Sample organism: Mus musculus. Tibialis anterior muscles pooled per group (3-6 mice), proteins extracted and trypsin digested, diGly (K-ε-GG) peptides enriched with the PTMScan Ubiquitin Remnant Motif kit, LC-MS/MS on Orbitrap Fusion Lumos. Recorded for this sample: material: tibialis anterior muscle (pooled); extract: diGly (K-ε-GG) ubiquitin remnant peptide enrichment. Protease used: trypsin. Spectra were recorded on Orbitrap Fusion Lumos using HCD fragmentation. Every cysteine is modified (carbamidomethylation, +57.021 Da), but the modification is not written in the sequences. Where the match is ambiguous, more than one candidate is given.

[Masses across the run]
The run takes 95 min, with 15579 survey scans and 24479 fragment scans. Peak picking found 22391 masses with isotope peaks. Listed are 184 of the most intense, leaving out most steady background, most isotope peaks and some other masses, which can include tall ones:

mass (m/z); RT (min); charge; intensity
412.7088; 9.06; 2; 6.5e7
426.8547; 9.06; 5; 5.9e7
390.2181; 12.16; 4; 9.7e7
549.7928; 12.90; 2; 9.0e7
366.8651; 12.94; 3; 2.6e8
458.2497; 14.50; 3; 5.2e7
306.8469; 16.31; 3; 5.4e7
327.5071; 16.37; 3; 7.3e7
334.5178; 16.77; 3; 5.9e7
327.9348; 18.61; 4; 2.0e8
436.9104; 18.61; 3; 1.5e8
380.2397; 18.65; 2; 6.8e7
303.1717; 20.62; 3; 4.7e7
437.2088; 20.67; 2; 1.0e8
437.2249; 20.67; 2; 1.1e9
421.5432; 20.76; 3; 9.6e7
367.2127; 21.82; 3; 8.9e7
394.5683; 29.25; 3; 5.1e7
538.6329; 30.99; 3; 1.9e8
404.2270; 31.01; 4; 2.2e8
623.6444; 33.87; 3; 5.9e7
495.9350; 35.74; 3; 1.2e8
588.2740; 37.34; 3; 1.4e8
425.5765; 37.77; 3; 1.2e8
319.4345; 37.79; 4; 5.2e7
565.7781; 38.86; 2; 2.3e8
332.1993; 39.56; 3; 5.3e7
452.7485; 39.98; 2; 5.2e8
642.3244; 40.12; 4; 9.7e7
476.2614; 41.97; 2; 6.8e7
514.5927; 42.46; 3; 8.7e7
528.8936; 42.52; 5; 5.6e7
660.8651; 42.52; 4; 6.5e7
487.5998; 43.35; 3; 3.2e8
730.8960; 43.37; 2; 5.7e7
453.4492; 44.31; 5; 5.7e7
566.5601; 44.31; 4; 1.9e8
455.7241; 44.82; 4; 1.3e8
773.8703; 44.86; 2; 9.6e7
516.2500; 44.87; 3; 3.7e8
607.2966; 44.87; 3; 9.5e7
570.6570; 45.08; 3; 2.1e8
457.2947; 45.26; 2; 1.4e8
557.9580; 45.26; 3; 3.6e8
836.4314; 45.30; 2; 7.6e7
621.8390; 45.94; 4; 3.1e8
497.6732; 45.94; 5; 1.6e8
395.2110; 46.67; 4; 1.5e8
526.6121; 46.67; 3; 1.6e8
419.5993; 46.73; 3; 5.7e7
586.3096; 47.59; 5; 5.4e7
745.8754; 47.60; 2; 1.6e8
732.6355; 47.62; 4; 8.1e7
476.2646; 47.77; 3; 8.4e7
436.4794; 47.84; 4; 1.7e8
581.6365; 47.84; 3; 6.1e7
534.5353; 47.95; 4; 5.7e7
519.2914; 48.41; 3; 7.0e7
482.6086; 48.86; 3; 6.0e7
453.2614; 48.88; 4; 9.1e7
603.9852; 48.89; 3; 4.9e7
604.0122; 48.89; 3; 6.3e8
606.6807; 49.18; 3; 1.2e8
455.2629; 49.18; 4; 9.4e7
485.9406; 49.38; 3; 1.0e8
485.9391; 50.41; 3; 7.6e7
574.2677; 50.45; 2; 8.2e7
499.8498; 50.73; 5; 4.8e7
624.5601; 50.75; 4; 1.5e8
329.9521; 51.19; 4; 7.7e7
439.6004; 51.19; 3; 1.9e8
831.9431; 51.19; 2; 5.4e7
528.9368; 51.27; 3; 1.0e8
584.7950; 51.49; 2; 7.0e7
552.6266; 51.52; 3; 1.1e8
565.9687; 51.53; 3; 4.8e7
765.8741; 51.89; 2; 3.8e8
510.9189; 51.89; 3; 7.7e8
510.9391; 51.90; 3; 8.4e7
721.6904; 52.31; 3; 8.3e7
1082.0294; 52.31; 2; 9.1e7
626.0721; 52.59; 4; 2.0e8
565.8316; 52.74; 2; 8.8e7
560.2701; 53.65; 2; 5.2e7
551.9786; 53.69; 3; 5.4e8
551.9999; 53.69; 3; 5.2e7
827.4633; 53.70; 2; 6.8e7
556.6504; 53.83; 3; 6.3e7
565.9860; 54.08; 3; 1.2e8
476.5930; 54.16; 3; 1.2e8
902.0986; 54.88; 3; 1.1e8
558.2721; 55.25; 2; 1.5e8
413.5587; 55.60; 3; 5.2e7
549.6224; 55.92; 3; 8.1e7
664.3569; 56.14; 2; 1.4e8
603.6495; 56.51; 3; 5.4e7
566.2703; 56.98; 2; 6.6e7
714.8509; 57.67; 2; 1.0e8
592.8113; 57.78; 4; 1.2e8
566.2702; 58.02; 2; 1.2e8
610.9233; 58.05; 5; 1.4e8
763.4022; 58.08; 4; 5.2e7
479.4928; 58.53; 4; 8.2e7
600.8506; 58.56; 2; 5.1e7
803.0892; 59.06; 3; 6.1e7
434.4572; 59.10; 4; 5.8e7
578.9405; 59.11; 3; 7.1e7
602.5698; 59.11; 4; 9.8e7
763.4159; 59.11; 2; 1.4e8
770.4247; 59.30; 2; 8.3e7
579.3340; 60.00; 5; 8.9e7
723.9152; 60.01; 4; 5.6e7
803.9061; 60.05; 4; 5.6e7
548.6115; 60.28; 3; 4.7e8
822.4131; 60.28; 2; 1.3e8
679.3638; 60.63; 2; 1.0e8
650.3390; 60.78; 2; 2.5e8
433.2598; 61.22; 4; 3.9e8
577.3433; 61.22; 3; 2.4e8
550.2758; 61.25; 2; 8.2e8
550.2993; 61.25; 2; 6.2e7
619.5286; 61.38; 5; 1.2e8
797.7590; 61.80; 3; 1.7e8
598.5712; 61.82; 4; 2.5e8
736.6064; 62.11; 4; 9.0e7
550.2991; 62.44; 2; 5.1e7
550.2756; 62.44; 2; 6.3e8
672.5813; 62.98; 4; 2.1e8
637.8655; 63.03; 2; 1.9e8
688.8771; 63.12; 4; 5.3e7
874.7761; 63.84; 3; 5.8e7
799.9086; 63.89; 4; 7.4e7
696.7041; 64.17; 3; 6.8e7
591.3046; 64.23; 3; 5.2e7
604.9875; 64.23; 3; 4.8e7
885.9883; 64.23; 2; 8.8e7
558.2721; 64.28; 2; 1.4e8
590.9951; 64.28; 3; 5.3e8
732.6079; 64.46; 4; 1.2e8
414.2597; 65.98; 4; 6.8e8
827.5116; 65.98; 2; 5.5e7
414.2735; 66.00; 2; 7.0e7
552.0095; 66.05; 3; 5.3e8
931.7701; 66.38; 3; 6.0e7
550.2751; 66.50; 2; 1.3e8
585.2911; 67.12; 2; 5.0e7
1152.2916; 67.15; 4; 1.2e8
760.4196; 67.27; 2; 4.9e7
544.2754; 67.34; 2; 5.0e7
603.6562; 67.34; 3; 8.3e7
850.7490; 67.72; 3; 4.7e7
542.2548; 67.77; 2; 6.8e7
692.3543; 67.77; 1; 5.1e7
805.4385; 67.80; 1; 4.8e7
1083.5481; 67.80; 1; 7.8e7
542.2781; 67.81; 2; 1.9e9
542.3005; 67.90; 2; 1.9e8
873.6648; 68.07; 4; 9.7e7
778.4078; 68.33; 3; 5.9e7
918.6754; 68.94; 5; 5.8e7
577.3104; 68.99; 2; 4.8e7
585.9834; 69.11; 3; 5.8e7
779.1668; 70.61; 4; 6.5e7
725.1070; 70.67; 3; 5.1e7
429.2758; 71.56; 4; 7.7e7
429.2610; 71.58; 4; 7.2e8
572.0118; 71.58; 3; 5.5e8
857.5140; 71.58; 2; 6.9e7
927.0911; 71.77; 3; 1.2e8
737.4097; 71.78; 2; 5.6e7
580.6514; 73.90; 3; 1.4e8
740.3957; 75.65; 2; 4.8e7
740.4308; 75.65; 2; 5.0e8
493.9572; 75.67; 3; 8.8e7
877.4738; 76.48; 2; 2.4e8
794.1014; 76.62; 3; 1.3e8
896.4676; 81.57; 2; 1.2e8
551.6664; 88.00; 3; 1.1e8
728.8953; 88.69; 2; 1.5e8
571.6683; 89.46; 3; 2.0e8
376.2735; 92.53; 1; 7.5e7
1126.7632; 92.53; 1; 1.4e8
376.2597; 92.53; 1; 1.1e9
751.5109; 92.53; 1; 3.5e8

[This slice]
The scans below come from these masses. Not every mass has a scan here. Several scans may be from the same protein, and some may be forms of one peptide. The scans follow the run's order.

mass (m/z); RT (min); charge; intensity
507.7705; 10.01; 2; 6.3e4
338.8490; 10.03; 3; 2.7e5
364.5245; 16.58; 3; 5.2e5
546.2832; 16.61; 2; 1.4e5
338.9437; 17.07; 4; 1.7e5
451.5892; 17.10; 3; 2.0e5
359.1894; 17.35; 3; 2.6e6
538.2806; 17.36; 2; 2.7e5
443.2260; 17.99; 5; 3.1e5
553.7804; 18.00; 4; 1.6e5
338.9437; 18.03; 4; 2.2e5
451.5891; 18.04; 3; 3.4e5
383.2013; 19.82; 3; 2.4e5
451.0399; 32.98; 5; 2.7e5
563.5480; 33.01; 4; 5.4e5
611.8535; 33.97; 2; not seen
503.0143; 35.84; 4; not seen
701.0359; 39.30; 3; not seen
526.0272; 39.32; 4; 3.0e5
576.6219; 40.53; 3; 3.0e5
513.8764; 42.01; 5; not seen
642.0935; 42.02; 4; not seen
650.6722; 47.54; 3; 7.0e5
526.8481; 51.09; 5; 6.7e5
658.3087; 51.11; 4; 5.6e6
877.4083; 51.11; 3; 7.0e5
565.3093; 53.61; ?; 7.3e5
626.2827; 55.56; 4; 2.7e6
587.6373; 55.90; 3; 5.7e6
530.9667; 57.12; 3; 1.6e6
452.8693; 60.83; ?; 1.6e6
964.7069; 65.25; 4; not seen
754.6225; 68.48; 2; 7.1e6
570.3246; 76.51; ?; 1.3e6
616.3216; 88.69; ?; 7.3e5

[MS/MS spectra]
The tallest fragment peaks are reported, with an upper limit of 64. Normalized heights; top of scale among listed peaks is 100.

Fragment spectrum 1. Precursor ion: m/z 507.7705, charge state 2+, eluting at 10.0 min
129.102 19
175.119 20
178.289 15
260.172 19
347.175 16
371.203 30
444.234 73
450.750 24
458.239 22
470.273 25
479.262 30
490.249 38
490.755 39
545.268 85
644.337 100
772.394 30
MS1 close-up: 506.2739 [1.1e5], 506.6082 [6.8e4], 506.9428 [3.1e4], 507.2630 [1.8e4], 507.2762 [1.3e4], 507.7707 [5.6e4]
Candidates:
- K(gg)QVSGPER: firm
Source protein: Alpha-crystallin B chain (Cryab, P23927)
Annotated peaks: y_1 = 175.119 | b_2 = 371.203 | y_4 = 458.239 | b_3 = 470.273 | y_5 = 545.268 | y_6 = 644.337 | y_7 = 772.394

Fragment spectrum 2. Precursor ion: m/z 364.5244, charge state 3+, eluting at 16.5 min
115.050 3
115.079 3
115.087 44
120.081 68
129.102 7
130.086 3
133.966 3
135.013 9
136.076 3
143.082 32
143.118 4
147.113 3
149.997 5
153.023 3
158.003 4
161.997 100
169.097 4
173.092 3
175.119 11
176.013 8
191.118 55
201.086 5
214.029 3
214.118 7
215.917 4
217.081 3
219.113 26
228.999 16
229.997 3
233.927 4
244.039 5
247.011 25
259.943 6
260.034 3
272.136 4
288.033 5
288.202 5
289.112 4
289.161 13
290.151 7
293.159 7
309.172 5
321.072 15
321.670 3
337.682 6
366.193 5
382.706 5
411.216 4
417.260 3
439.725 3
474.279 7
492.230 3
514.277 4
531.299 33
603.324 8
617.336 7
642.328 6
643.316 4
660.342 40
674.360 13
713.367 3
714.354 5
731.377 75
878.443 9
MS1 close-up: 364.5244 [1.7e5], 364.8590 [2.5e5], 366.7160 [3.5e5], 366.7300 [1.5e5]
Candidates:
- AAAFAEK(gg)NR: firm
Source protein: Myomesin 2 (Myom2, Q14BI5)
Annotated peaks: a_2 = 115.087 | Imm-F = 120.081 | b_2 = 143.082 | int(AE-CO) = 173.092 | y_1 = 175.119 | int(AF-CO) = 191.118 | int(AE) = 201.086 | b_3 = 214.118 | int(AF) = 219.113 | y_2-NH3 = 272.136 | y_2 = 289.161 | int(AAF) = 290.151 | y_4-H2O²⁺ = 321.670 | y_5²⁺ = 366.193 | y_6²⁺ = 439.725 | y_3-NH3 = 514.277 | y_3 = 531.299 | y_4-H2O = 642.328 | y_4-NH3 = 643.316 | y_4 = 660.342 | y_5-H2O = 713.367 | y_5-NH3 = 714.354 | y_5 = 731.377 | y_6 = 878.443

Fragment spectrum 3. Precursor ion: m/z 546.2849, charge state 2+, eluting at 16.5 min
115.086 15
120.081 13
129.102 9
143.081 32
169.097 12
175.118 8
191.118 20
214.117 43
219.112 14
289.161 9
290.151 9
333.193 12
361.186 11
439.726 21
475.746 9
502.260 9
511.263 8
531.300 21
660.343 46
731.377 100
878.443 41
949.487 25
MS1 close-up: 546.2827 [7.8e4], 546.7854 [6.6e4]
The same neutral mass as scan 2, at another charge and at about the same time. Shared peaks include scan 2's b_3, y_1, y_2, y_3, y_4, y_5, y_6 and y_6²⁺.
Candidates:
- AAAFAEK(gg)NR: firm
Source protein: Myomesin 2 (Myom2, Q14BI5)
Annotated peaks: a_2 = 115.086 | Imm-F = 120.081 | b_2 = 143.081 | y_1 = 175.118 | int(AF-CO) = 191.118 | b_3 = 214.117 | int(AF) = 219.112 | y_2 = 289.161 | int(AAF) = 290.151 | a_4 = 333.193 | b_4 = 361.186 | y_6²⁺ = 439.726 | y_3 = 531.300 | y_4 = 660.343 | y_5 = 731.377 | y_6 = 878.443 | y_7 = 949.487

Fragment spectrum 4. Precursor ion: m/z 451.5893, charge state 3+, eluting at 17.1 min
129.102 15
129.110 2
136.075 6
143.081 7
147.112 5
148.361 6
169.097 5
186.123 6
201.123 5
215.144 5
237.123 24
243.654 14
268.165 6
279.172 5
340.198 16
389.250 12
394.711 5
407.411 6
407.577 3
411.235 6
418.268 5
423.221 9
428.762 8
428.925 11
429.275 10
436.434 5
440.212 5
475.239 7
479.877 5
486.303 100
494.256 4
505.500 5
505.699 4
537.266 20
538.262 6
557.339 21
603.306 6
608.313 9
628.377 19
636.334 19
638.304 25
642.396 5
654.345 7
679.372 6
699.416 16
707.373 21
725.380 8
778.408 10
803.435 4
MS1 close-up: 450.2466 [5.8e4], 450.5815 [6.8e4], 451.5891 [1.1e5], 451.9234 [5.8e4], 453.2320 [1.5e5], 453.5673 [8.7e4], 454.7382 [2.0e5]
Candidates:
- EEKPAVAAAPK(gg)K: firm
Source protein: Alpha-crystallin B chain (Cryab, P23927)
Annotated peaks: y_1-H2O = 129.102 | int(AA) = 143.081 | y_1 = 147.112 | int(PA) = 169.097 | y_3²⁺ = 243.654 | int(PAV) = 268.165 | y_4²⁺ = 279.172 | int(PK(gg)) = 340.198 | y_2 = 389.250 | int(APK(gg)) = 411.235 | y_3 = 486.303 | b_5-H2O = 537.266 | y_4 = 557.339 | y_5 = 628.377 | b_6-H2O = 636.334 | b_6 = 654.345 | y_6 = 699.416 | b_7-H2O = 707.373 | b_7 = 725.380 | b_8-H2O = 778.408

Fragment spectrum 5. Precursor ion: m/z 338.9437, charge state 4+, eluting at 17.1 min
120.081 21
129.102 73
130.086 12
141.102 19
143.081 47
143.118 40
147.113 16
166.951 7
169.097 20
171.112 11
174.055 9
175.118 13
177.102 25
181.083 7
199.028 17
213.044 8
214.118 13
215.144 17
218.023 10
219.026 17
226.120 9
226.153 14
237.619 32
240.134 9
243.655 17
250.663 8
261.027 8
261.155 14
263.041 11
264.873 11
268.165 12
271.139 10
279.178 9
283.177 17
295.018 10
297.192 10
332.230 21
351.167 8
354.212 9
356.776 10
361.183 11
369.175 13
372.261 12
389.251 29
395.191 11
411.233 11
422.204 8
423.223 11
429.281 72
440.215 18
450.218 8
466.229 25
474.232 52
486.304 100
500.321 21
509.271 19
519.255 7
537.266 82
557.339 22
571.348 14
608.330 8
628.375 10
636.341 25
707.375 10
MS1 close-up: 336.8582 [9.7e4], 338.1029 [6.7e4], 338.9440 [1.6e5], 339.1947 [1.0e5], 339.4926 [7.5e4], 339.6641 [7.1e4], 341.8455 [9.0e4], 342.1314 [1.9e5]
Same neutral mass as scan 4, at another charge and at about the same time. Recurring here: that scan's y_1, y_2, y_3, y_3²⁺, y_4 and y_5.
Candidates:
- EEKPAVAAAPK(gg)K: good
Source protein: Alpha-crystallin B chain (Cryab, P23927)
Annotated peaks: y_1-H2O = 129.102 | y_1-NH3 = 130.086 | y_1 = 147.113 | int(AAA) = 214.118 | int(AAP) = 240.134 | y_3²⁺ = 243.655 | int(PAV) = 268.165 | int(KPA) = 297.192 | b_3-H2O = 369.175 | y_2 = 389.251 | int(APK(gg)) = 411.233 | b_4-H2O = 466.229 | y_3 = 486.304 | b_5-H2O = 537.266 | y_4 = 557.339 | y_5 = 628.375 | b_6-H2O = 636.341 | b_7-H2O = 707.375

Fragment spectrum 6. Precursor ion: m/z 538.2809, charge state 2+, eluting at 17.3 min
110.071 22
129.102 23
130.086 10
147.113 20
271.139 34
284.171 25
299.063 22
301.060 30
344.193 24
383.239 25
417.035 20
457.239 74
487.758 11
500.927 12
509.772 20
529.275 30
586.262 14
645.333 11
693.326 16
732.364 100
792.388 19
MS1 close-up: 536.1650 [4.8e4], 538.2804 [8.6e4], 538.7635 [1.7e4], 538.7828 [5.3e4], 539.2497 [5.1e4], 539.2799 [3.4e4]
Candidates:
- TK(gg)SFDVHK: firm
Source protein: Kelch-like protein 31 (Klhl31, Q8BWA5)
Annotated peaks: Imm-H = 110.071 | y_1-H2O = 129.102 | y_1-NH3 = 130.086 | y_1 = 147.113 | y_2 = 284.171 | b_2 = 344.193 | y_3 = 383.239 | y_7²⁺ = 487.758 | p-H2O²⁺ = 529.275 | y_5 = 645.333 | b_5 = 693.326 | y_6 = 732.364 | b_6 = 792.388

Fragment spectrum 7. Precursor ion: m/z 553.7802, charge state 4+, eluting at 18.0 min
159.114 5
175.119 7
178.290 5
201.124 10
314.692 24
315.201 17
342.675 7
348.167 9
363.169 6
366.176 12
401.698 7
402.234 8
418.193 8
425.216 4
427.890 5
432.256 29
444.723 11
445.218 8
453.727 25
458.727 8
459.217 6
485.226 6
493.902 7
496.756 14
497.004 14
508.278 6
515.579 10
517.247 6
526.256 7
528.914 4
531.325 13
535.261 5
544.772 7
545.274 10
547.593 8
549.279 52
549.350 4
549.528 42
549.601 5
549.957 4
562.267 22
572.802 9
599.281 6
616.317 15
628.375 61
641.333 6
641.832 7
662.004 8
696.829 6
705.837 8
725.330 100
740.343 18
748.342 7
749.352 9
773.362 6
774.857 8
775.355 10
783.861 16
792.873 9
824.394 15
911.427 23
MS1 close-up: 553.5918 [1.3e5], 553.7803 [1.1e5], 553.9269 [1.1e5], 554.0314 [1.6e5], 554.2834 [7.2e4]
Candidates:
- EVHHKNWHEVNSSPVKER: firm
Source protein: Myomesin 2 (Myom2, Q14BI5)
Annotated peaks: y_1 = 175.119 | a_2 = 201.124 | y_5²⁺ = 314.692 | b_3-H2O = 348.167 | b_3 = 366.176 | y_11³⁺ = 427.890 | y_3 = 432.256 | b_4-H2O = 485.226 | y_16⁴⁺ = 496.756 | y_16⁴⁺ 13C = 497.004 | y_9²⁺ = 508.278 | b_13³⁺ = 528.914 | y_4 = 531.325 | p-H2O⁴⁺ = 549.279 | p-NH3⁴⁺ = 549.528 | y_10²⁺ = 572.802 | b_9²⁺ = 599.281 | y_15³⁺ = 616.317 | y_5 = 628.375 | y_11²⁺ = 641.333 | y_11²⁺ 13C = 641.832 | y_16³⁺ = 662.004 | b_11-H2O²⁺ = 696.829 | b_11²⁺ = 705.837 | b_12-H2O²⁺ = 740.343 | b_12²⁺ = 749.352 | b_13-H2O²⁺ = 783.861 | b_13²⁺ = 792.873

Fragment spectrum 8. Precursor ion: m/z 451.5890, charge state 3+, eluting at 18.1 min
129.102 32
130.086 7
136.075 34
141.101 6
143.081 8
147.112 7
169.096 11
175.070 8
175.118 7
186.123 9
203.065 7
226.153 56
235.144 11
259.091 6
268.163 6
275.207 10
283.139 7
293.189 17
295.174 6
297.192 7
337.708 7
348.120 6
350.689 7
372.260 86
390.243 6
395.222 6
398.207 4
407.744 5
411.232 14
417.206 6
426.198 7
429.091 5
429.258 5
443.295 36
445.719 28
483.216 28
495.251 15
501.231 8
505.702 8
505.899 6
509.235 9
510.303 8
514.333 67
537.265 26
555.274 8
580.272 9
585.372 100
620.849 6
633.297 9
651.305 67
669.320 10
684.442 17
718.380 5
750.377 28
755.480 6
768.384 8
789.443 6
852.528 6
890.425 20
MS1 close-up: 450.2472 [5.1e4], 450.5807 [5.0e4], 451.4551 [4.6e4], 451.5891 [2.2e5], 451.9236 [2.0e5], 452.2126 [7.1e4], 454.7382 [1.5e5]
Candidates:
- EEK(gg)PAVAAAPKK: firm
Source protein: Alpha-crystallin B chain (Cryab, P23927)
Annotated peaks: y_1-H2O = 129.102 | y_1-NH3 = 130.086 | int(PA-CO) = 141.101 | int(AA) = 143.081 | y_1 = 147.112 | int(PA) = 169.096 | int(PK) = 226.153 | b_2 = 259.091 | int(PAV) = 268.163 | y_2 = 275.207 | y_6²⁺ = 293.189 | int(APK) = 297.192 | y_3 = 372.260 | int(K(gg)PA) = 411.232 | y_4 = 443.295 | b_3-H2O = 483.216 | b_3 = 501.231 | int(K(gg)PAV) = 510.303 | y_5 = 514.333 | b_4-H2O = 580.272 | y_6 = 585.372 | b_5-H2O = 651.305 | b_5 = 669.320 | y_7 = 684.442 | b_6-H2O = 750.377 | y_8 = 755.480 | b_6 = 768.384 | y_9 = 852.528

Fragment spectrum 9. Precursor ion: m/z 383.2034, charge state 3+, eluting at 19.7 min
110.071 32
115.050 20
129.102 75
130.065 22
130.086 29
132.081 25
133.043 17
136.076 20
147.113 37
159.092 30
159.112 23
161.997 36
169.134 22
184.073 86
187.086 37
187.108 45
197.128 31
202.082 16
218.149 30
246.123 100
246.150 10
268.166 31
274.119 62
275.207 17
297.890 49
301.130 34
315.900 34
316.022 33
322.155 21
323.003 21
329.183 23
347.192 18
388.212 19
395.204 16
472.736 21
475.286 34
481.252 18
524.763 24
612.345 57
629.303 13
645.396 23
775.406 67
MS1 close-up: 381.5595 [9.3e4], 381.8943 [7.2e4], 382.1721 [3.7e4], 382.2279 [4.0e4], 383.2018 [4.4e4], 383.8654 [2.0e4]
Candidates:
- VSWYHKEAK: good
Source protein: Myomesin 2 (Myom2, Q14BI5)
Annotated peaks: Imm-H = 110.071 | y_1-H2O = 129.102 | y_1-NH3 = 130.086 | Imm-Y = 136.076 | y_1 = 147.113 | Imm-W = 159.092 | a_2 = 159.112 | b_2 = 187.108 | y_2 = 218.149 | y_3-H2O = 329.183 | y_3 = 347.192 | y_6²⁺ = 388.212 | int(HKE) = 395.204 | y_7-NH3²⁺ = 472.736 | y_4 = 475.286 | y_7²⁺ = 481.252 | y_8²⁺ = 524.763 | y_5 = 612.345 | y_6 = 775.406

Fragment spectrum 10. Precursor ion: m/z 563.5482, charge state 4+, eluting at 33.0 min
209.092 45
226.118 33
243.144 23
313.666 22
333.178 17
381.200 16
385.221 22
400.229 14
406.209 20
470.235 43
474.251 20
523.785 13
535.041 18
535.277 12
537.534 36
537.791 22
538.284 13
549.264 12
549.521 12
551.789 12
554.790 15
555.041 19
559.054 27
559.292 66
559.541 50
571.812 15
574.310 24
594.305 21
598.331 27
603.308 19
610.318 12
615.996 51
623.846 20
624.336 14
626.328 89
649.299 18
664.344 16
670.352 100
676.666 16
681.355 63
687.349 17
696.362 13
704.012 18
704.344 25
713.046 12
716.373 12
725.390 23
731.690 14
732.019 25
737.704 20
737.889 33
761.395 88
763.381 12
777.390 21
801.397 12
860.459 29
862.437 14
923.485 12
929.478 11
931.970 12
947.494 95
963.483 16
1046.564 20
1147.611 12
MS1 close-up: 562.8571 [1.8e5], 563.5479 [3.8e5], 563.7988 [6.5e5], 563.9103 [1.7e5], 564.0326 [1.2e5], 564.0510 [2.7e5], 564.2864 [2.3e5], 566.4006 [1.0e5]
Candidates:
- NKYGGEKIDVTVSVYKHGEK: firm
Source protein: Myomesin 2 (Myom2, Q14BI5)
Annotated peaks: b_2-NH3 = 226.118 | b_2 = 243.144 | y_3 = 333.178 | y_6²⁺ = 381.200 | b_3 = 406.209 | y_4 = 470.235 | y_8²⁺ = 474.251 | y_9²⁺ = 523.785 | y_19⁴⁺ = 535.041 | p-NH3⁴⁺ = 559.292 | p-NH3⁴⁺ 13C = 559.541 | y_10²⁺ = 574.310 | b_11-H2O²⁺ = 594.305 | y_5 = 598.331 | b_11²⁺ = 603.308 | y_17³⁺ = 615.996 | y_11²⁺ = 623.846 | b_6 = 649.299 | y_18³⁺ = 670.352 | y_12²⁺ = 681.355 | b_13-H2O²⁺ = 687.349 | b_13²⁺ = 696.362 | y_19³⁺ = 713.046 | y_6 = 761.395 | b_7 = 777.390 | y_7 = 860.459 | y_17²⁺ = 923.485 | y_8-H2O = 929.478 | y_8 = 947.494 | y_9 = 1046.564 | y_10 = 1147.611

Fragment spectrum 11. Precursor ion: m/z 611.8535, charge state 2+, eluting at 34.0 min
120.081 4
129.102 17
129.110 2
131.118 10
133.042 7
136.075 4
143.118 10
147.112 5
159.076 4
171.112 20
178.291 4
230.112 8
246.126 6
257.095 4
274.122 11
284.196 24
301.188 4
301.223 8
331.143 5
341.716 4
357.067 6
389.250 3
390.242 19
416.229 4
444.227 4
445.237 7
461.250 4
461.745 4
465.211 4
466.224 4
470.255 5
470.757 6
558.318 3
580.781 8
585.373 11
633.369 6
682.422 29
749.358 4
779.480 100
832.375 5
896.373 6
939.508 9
Candidates:
- AVLCPPPVK(gg)K: firm
Source protein: Ras-related C3 botulinum toxin substrate 1 (Rac1, P63001) (or a close relative)
Annotated peaks: y_1-H2O = 129.102 | Imm-C(cam) = 133.042 | a_2 = 143.118 | y_1 = 147.112 | b_2 = 171.112 | int(LC-CO) = 246.126 | int(LC) = 274.122 | b_3 = 284.196 | y_5²⁺ = 341.716 | y_2 = 389.250 | y_6²⁺ = 390.242 | a_4 = 416.229 | b_4 = 444.227 | y_7-NH3²⁺ = 461.745 | y_7²⁺ = 470.255 | y_7²⁺ 13C = 470.757 | y_4 = 585.373 | int(PPPVK(gg)) = 633.369 | y_5 = 682.422 | y_6 = 779.480 | y_7 = 939.508

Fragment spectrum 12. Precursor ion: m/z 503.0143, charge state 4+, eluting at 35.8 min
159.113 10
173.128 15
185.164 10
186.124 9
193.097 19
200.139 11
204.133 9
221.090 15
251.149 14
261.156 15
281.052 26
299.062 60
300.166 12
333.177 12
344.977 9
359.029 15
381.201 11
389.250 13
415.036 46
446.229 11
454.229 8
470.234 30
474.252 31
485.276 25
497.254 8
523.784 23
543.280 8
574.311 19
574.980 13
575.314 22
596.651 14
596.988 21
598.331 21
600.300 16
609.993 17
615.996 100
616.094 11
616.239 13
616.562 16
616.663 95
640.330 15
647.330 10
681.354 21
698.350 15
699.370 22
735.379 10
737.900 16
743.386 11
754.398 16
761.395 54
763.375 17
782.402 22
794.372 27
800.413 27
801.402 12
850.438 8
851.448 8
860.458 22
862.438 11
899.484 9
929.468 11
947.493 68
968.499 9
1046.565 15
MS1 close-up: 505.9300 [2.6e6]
Compared with scan 10, the neutral mass is about 242.14 Da lighter. The peaks in common include that scan's y_7, y_8, y_8²⁺, y_9, y_9²⁺, y_10²⁺, y_12²⁺ and y_17³⁺.
Candidates:
- YGGEKIDVTVSVYKHGEK: firm
Source protein: Myomesin 2 (Myom2, Q14BI5)
Annotated peaks: a_2 = 193.097 | b_2 = 221.090 | y_3 = 333.177 | y_6²⁺ = 381.201 | y_4 = 470.234 | y_8²⁺ = 474.252 | y_9²⁺ = 523.784 | y_10²⁺ = 574.311 | y_16³⁺ = 596.988 | y_5 = 598.331 | y_17³⁺ = 615.996 | y_12²⁺ = 681.354 | y_13²⁺ = 737.900 | y_6-H2O = 743.386 | y_6 = 761.395 | y_7 = 860.458 | b_8 = 862.438 | y_8 = 947.493 | y_9 = 1046.565

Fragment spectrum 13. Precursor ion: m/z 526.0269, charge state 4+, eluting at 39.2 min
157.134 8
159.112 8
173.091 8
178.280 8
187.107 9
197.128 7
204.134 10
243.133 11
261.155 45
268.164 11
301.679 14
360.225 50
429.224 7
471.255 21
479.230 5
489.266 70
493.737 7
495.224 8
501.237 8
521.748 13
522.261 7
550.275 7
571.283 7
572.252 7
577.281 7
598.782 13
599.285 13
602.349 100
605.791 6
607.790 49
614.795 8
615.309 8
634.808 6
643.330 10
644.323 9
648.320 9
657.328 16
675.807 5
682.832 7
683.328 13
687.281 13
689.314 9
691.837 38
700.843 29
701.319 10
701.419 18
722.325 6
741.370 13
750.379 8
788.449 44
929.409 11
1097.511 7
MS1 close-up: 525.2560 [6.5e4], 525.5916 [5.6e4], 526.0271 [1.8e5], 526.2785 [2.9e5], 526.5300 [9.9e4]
Candidates:
- ATLK(gg)DDRGQDVSVLEVGGK: firm
Source protein: Myomesin 2 (Myom2, Q14BI5)
Annotated peaks: b_2 = 173.091 | y_2-NH3 = 187.107 | y_2 = 204.134 | int(LE) = 243.133 | y_3 = 261.155 | b_3-H2O = 268.164 | y_6²⁺ = 301.679 | y_4 = 360.225 | y_5-H2O = 471.255 | y_5 = 489.266 | b_9²⁺ = 550.275 | b_10-H2O²⁺ = 598.782 | b_10-NH3²⁺ = 599.285 | y_6 = 602.349 | b_10²⁺ = 607.790 | b_5 = 643.330 | b_11-H2O²⁺ = 648.320 | b_11²⁺ = 657.328 | b_12-H2O²⁺ = 691.837 | b_12²⁺ = 700.843 | y_7 = 701.419 | b_13-H2O²⁺ = 741.370 | b_13²⁺ = 750.379 | y_8 = 788.449

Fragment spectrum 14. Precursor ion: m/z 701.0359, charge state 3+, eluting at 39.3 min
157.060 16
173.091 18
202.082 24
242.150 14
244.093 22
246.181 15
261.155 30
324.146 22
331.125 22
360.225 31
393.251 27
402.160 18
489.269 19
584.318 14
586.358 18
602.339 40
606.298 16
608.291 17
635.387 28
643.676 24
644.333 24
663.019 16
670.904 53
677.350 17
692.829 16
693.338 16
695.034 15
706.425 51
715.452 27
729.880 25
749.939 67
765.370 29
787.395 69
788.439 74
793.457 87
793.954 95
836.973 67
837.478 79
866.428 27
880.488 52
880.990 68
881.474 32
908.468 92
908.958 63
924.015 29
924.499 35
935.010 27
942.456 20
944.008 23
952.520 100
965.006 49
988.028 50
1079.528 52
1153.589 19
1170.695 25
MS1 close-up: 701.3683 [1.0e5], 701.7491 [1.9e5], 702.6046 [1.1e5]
Same neutral mass as scan 13, at another charge and at about the same time. Shared peaks include scan 13's b_2, y_3, y_4, y_5 and y_8.
Candidates:
- ATLK(gg)DDRGQDVSVLEVGGK: good
Source protein: Myomesin 2 (Myom2, Q14BI5)
Annotated peaks: b_2 = 173.091 | y_3 = 261.155 | y_4 = 360.225 | y_5 = 489.269 | y_17³⁺ = 643.676 | p-H2O³⁺ = 695.034 | y_14²⁺ = 729.880 | y_15²⁺ = 787.395 | y_8 = 788.439 | y_16²⁺ = 908.468 | y_17²⁺ = 965.006

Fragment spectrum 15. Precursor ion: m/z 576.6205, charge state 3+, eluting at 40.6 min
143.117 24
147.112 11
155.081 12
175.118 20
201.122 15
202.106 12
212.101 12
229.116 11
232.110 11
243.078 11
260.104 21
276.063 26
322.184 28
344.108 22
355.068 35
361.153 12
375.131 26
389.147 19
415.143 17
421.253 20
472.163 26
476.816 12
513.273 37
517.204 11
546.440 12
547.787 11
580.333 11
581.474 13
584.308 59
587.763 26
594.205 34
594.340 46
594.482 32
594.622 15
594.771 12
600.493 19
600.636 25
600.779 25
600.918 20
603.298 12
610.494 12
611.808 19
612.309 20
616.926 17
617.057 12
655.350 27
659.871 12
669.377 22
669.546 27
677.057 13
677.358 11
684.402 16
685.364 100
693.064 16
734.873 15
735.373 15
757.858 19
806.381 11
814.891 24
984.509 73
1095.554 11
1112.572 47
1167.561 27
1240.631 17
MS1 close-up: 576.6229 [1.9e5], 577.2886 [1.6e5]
Candidates:
- VCDLQQGK(gg)TYVFR: firm
Source protein: Myomesin 2 (Myom2, Q14BI5)
Annotated peaks: y_1 = 175.118 | a_2 = 232.110 | b_2 = 260.104 | y_2 = 322.184 | b_3 = 375.131 | int(CDL) = 389.147 | y_3 = 421.253 | int(CDLQ) = 517.204 | y_8-H2O²⁺ = 547.787 | y_4 = 584.308 | y_9-H2O²⁺ = 611.808 | y_9-NH3²⁺ = 612.309 | y_10²⁺ = 677.358 | y_5 = 685.364 | y_11²⁺ = 734.873 | y_11²⁺ 13C = 735.373 | y_12-NH3²⁺ = 806.381 | y_12²⁺ = 814.891 | y_7 = 984.509 | y_8-NH3 = 1095.554 | y_8 = 1112.572 | y_9 = 1240.631

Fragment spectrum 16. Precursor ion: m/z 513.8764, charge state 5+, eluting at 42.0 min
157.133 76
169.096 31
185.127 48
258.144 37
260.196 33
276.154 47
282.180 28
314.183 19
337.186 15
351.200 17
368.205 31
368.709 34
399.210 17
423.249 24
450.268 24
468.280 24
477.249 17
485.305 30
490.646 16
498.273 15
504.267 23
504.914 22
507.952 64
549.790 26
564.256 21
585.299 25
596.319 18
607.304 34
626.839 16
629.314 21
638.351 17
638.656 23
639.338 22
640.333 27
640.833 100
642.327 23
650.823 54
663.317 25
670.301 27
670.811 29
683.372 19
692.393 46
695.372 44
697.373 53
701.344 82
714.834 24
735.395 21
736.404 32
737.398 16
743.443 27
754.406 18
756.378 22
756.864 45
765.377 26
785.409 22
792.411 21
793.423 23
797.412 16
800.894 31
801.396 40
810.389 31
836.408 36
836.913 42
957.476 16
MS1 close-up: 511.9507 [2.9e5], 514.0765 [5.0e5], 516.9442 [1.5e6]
Candidates:
- LAPALSVK(gg)AAQTSDSEKIHLDEK: firm
Source protein: Transaldolase (Taldo1, Q93092)
Annotated peaks: a_2 = 157.133 | b_2 = 185.127 | y_2-H2O = 258.144 | y_2 = 276.154 | b_3 = 282.180 | int(PALSV) = 468.280 | y_4 = 504.267 | y_9²⁺ = 549.790 | y_10²⁺ = 607.304 | y_16³⁺ = 638.656 | y_11²⁺ = 650.823 | y_12²⁺ = 701.344 | y_6-H2O = 736.404 | y_6 = 754.406 | y_13-H2O²⁺ = 756.378 | y_13-NH3²⁺ = 756.864 | y_13²⁺ = 765.377 | y_14²⁺ = 800.894 | y_14²⁺ 13C = 801.396 | y_15²⁺ = 836.408 | y_15²⁺ 13C = 836.913 | y_16²⁺ = 957.476
Likely co-fragmented peptide: LAQSNGWGVMVSHR [z=3] - y_3 = 399.210 | y_4 = 498.273 | y_5 = 629.314 | y_7 = 785.409

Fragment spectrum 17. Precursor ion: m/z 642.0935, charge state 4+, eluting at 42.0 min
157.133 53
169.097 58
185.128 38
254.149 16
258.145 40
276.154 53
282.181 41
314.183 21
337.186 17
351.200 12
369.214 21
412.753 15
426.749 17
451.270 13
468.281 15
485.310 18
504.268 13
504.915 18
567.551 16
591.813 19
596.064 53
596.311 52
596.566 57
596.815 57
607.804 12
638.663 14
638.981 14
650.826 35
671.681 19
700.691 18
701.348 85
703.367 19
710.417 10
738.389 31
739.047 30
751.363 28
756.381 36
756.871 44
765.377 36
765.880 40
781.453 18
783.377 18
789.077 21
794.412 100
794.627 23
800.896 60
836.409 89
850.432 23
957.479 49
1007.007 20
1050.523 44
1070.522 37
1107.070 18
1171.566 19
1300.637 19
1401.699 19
The same neutral mass as scan 16, at another charge and at about the same time. Recurring here: scan 16's y_4, y_11²⁺, y_12²⁺, y_13²⁺, y_14²⁺, y_15²⁺, y_16²⁺ and y_16³⁺.
Candidates:
- LAPALSVK(gg)AAQTSDSEKIHLDEK: firm
Source protein: Transaldolase (Taldo1, Q93092)
Annotated peaks: a_2 = 157.133 | int(AP) = 169.097 | b_2 = 185.128 | y_2-H2O = 258.145 | y_2 = 276.154 | b_3 = 282.181 | int(K(gg)A) = 314.183 | int(PALS) = 369.214 | int(PALSV) = 468.281 | y_4 = 504.268 | y_21⁴⁺ = 596.064 | y_21⁴⁺ 13C = 596.311 | y_21⁴⁺ 13C2 = 596.566 | y_21⁴⁺ 13C3 = 596.815 | y_16³⁺ = 638.663 | y_11²⁺ = 650.826 | y_17³⁺ = 671.681 | y_18³⁺ = 700.691 | y_12²⁺ = 701.348 | int(PALSVK(gg)) = 710.417 | y_19³⁺ = 738.389 | y_13-H2O²⁺ = 756.381 | y_13-NH3²⁺ = 756.871 | y_13²⁺ = 765.377 | y_13²⁺ 13C = 765.880 | y_21³⁺ = 794.412 | y_14²⁺ = 800.896 | y_15²⁺ = 836.409 | y_16²⁺ = 957.479 | y_17²⁺ = 1007.007 | y_18²⁺ = 1050.523 | y_19²⁺ = 1107.070 | y_11 = 1300.637 | y_12 = 1401.699

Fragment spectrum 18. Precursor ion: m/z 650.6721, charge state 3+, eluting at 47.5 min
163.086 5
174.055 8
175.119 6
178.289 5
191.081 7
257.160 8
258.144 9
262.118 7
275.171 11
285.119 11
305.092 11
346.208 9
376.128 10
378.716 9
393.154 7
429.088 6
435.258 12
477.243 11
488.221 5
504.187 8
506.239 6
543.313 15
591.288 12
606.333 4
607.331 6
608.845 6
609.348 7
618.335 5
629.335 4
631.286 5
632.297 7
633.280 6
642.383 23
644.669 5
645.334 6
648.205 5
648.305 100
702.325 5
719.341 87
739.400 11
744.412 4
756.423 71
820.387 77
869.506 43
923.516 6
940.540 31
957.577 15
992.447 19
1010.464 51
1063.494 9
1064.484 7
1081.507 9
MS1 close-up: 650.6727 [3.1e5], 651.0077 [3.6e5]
Candidates: unidentified

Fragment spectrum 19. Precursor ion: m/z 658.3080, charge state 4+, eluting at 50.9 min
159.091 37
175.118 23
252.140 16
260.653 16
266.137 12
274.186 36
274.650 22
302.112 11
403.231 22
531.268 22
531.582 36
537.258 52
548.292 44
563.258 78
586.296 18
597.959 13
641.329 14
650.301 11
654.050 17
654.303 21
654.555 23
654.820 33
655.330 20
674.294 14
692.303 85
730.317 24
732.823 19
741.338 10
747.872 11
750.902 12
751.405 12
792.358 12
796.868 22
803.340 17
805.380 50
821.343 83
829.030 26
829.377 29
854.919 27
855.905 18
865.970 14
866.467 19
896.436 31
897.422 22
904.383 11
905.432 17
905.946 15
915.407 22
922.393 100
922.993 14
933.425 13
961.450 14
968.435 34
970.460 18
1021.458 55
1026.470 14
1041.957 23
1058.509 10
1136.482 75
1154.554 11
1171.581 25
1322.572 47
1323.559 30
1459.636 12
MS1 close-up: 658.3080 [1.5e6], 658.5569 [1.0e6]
Candidates:
- KQGPHFAEYLHWDVTEECEVR: firm
Source protein: Myomesin 2 (Myom2, Q14BI5)
Annotated peaks: Imm-W = 159.091 | y_1 = 175.118 | b_5-NH3²⁺ = 266.137 | y_2 = 274.186 | b_5²⁺ = 274.650 | int(WD) = 302.112 | y_3 = 403.231 | b_5-NH3 = 531.268 | b_13³⁺ = 537.258 | b_5 = 548.292 | y_4 = 563.258 | b_10²⁺ = 586.296 | p-NH3⁴⁺ = 654.050 | p-NH3⁴⁺ 13C = 654.303 | p-NH3⁴⁺ 13C2 = 654.555 | b_11²⁺ = 654.820 | y_5-H2O = 674.294 | y_5 = 692.303 | y_11²⁺ = 730.317 | b_12²⁺ = 747.872 | b_13-NH3²⁺ = 796.868 | y_6-H2O = 803.340 | b_13²⁺ = 805.380 | y_6 = 821.343 | b_14²⁺ = 854.919 | b_15-H2O²⁺ = 896.436 | y_7-H2O = 904.383 | b_15²⁺ = 905.432 | y_7 = 922.393 | b_16-NH3²⁺ = 961.450 | y_15²⁺ = 968.435 | y_8 = 1021.458 | y_16²⁺ = 1041.957 | b_9 = 1058.509 | y_9 = 1136.482 | b_10-NH3 = 1154.554 | b_10 = 1171.581 | y_10 = 1322.572 | y_11 = 1459.636

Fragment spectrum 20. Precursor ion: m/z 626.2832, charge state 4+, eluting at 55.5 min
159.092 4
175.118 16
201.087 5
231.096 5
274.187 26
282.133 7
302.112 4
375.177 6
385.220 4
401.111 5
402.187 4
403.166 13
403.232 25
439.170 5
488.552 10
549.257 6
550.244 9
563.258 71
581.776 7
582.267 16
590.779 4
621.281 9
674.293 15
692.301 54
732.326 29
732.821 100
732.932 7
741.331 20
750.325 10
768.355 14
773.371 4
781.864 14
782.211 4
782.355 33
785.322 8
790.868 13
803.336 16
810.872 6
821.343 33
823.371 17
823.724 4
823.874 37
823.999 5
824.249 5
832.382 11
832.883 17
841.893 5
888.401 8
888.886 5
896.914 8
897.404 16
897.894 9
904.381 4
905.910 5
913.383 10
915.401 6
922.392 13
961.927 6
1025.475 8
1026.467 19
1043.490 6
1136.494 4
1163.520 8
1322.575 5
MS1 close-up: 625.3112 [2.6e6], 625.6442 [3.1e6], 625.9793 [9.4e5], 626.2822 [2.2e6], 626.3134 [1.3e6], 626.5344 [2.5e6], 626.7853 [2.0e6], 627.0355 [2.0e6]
Against scan 19, the neutral mass is about 128.10 Da lighter. The peaks in common include that scan's y_2, y_3, y_4, y_5, y_6, y_7, y_9 and y_10. Moved by the same mass, divided by the ion's charge: that scan's b_10 to 1043.490 (b_9 here), b_11²⁺ to 590.779 (b_10²⁺ here), b_13²⁺ to 741.331 (b_12²⁺ here), b_14²⁺ to 790.868 (b_13²⁺ here).
Candidates:
- QGPHFAEYLHWDVTEECEVR: firm
Source protein: Myomesin 2 (Myom2, Q14BI5)
Annotated peaks: Imm-W = 159.092 | y_1 = 175.118 | int(AE) = 201.087 | int(TE) = 231.096 | y_2 = 274.187 | y_4²⁺ = 282.133 | int(WD) = 302.112 | y_3-H2O = 385.220 | b_4-H2O = 402.187 | y_3 = 403.232 | int(HWD) = 439.170 | b_5-H2O = 549.257 | b_5-NH3 = 550.244 | y_4 = 563.258 | b_10-H2O²⁺ = 581.776 | b_10-NH3²⁺ = 582.267 | b_10²⁺ = 590.779 | b_6-NH3 = 621.281 | y_5-H2O = 674.293 | y_5 = 692.301 | b_12-H2O²⁺ = 732.326 | b_12-NH3²⁺ = 732.821 | b_12²⁺ = 741.331 | b_7-NH3 = 750.325 | b_13-H2O²⁺ = 781.864 | b_13-NH3²⁺ = 782.355 | b_13²⁺ = 790.868 | y_6-H2O = 803.336 | y_6 = 821.343 | b_14-H2O²⁺ = 832.382 | b_14-NH3²⁺ = 832.883 | b_15-H2O²⁺ = 896.914 | b_15-NH3²⁺ = 897.404 | y_7-H2O = 904.381 | b_15²⁺ = 905.910 | b_8-NH3 = 913.383 | y_7 = 922.392 | b_9-H2O = 1025.475 | b_9-NH3 = 1026.467 | b_9 = 1043.490 | y_9 = 1136.494 | b_10-NH3 = 1163.520 | y_10 = 1322.575

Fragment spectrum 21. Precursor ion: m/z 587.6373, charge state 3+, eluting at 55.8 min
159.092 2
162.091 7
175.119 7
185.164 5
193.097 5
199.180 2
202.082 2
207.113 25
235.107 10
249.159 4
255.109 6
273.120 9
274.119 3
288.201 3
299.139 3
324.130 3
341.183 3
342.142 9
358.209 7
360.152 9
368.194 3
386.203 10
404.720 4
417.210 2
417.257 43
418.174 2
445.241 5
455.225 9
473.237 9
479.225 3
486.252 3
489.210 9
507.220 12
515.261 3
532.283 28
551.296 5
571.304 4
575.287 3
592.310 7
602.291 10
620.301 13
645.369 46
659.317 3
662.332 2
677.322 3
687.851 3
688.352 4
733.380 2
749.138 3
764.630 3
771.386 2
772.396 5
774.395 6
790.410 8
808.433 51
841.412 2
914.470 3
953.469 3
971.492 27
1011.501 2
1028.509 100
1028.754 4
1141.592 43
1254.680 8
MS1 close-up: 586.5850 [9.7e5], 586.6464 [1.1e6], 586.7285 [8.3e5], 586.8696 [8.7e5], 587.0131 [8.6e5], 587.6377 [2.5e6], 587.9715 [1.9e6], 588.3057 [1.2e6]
Candidates:
- FSGGSAIIGYYLDK(gg)R: firm
Source protein: Myomesin 2 (Myom2, Q14BI5)
Annotated peaks: y_1 = 175.119 | int(SGG) = 202.082 | a_2 = 207.113 | b_2 = 235.107 | int(GGSA) = 273.120 | b_3-H2O = 274.119 | y_5²⁺ = 404.720 | y_2 = 417.257 | b_5-H2O = 418.174 | a_6 = 479.225 | y_6²⁺ = 486.252 | b_6-H2O = 489.210 | b_6 = 507.220 | y_3-NH3 = 515.261 | y_3 = 532.283 | y_8²⁺ = 571.304 | a_7 = 592.310 | b_7-H2O = 602.291 | b_7 = 620.301 | y_4 = 645.369 | b_8 = 733.380 | b_9-H2O = 772.396 | b_9 = 790.410 | y_5 = 808.433 | b_10 = 953.469 | y_6 = 971.492 | y_7-NH3 = 1011.501 | y_7 = 1028.509 | y_8 = 1141.592 | y_9 = 1254.680

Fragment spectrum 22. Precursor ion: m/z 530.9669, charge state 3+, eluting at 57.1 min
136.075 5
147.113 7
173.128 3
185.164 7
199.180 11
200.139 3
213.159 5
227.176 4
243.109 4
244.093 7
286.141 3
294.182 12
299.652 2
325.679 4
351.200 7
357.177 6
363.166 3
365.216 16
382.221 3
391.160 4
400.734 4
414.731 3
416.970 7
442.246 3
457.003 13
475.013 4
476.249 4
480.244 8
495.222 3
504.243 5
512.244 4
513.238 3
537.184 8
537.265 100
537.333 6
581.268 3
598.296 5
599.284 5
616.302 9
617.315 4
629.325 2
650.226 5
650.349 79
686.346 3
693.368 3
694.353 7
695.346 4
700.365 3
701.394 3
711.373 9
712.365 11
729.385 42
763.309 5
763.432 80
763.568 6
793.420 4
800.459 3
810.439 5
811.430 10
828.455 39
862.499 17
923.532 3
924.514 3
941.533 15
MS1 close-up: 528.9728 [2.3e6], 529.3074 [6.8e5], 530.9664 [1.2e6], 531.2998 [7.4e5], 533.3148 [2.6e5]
Candidates:
- AKNQSSLVLIGDAFK: firm
Source protein: Myomesin 2 (Myom2, Q14BI5)
Annotated peaks: y_1 = 147.113 | int(LV-CO) = 185.164 | int(LI-CO) = 199.180 | b_2 = 200.139 | int(LV) = 213.159 | int(LI) = 227.176 | int(NQ) = 243.109 | int(GDA) = 244.093 | int(IGD) = 286.141 | y_2 = 294.182 | b_6-H2O²⁺ = 299.652 | y_6²⁺ = 325.679 | int(IGDA) = 357.177 | y_3 = 365.216 | y_7²⁺ = 382.221 | int(GDAF) = 391.160 | b_8²⁺ = 414.731 | y_4 = 480.244 | b_5-NH3 = 512.244 | y_5 = 537.265 | b_6-H2O = 598.296 | b_6 = 616.302 | y_6 = 650.349 | a_7 = 701.394 | b_7-H2O = 711.373 | b_7-NH3 = 712.365 | b_7 = 729.385 | y_7 = 763.432 | a_8 = 800.459 | b_8-H2O = 810.439 | b_8-NH3 = 811.430 | b_8 = 828.455 | y_8 = 862.499 | b_9-H2O = 923.532 | b_9-NH3 = 924.514 | b_9 = 941.533

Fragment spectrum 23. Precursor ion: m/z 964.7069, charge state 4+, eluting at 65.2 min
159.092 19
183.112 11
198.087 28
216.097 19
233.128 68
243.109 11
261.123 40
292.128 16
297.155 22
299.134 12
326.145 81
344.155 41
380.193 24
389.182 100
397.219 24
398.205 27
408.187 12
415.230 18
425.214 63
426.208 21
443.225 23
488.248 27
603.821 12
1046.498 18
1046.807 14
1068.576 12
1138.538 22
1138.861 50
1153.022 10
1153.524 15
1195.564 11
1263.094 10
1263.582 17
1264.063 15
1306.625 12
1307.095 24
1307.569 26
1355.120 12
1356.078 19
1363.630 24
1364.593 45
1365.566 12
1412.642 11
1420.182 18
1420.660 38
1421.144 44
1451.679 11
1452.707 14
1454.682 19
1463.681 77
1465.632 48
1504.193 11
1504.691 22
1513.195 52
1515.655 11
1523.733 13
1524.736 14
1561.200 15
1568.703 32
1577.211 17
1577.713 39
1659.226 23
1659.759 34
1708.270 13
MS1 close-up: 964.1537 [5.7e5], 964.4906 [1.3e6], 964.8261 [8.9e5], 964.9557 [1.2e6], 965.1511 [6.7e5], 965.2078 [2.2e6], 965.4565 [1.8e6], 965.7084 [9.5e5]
Candidates: unidentified

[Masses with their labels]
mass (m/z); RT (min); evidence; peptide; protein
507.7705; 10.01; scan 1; K(gg)QVSGPER; Cryab
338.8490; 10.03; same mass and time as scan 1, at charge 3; K(gg)QVSGPER; Cryab
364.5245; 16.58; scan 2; AAAFAEK(gg)NR; Myom2
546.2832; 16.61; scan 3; AAAFAEK(gg)NR; Myom2
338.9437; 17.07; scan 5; EEKPAVAAAPK(gg)K; Cryab
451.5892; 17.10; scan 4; EEKPAVAAAPK(gg)K; Cryab
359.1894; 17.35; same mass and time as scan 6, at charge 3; TK(gg)SFDVHK; Klhl31
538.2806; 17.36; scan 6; TK(gg)SFDVHK; Klhl31
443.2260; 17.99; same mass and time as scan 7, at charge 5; EVHHKNWHEVNSSPVKER; Myom2
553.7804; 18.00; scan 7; EVHHKNWHEVNSSPVKER; Myom2
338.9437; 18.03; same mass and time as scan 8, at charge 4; EEK(gg)PAVAAAPKK; Cryab
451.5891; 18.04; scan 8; EEK(gg)PAVAAAPKK; Cryab
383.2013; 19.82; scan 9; VSWYHKEAK; Myom2
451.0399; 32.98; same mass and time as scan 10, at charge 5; NKYGGEKIDVTVSVYKHGEK; Myom2
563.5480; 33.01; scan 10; NKYGGEKIDVTVSVYKHGEK; Myom2
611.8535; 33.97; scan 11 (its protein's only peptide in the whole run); AVLCPPPVK(gg)K; Rac1 (or a close relative) (rests on one peptide)
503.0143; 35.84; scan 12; YGGEKIDVTVSVYKHGEK; Myom2
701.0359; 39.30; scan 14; ATLK(gg)DDRGQDVSVLEVGGK; Myom2
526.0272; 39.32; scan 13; ATLK(gg)DDRGQDVSVLEVGGK; Myom2
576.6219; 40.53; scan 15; VCDLQQGK(gg)TYVFR; Myom2
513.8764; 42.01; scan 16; LAPALSVK(gg)AAQTSDSEKIHLDEK; Taldo1
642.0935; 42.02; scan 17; LAPALSVK(gg)AAQTSDSEKIHLDEK; Taldo1
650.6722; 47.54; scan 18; unknown; -
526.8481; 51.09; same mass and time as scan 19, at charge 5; KQGPHFAEYLHWDVTEECEVR; Myom2
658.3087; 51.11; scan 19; KQGPHFAEYLHWDVTEECEVR; Myom2
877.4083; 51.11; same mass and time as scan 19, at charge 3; KQGPHFAEYLHWDVTEECEVR; Myom2
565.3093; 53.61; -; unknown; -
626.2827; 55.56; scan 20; QGPHFAEYLHWDVTEECEVR; Myom2
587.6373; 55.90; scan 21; FSGGSAIIGYYLDK(gg)R; Myom2
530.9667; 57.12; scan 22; AKNQSSLVLIGDAFK; Myom2
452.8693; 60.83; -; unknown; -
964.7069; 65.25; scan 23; unknown; -
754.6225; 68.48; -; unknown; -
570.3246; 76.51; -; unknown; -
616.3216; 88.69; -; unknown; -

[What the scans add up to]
- Scans 1, 4, 5 and 8: 2 peptides of Alpha-crystallin B chain (Cryab, P23927). These scans cover residues 150-157 and 164-175 of its 175 residues.
- Scans 2, 3, 7, 9, 10, 12, 13, 14, 15, 19, 20, 21 and 22: 11 peptides of Myomesin 2 (Myom2, Q14BI5). These scans cover residues 736-768, 874-886, 1097-1111, 1127-1147, 1200-1218, 1262-1270, 1335-1343 and 1422-1441 of its 1463 residues.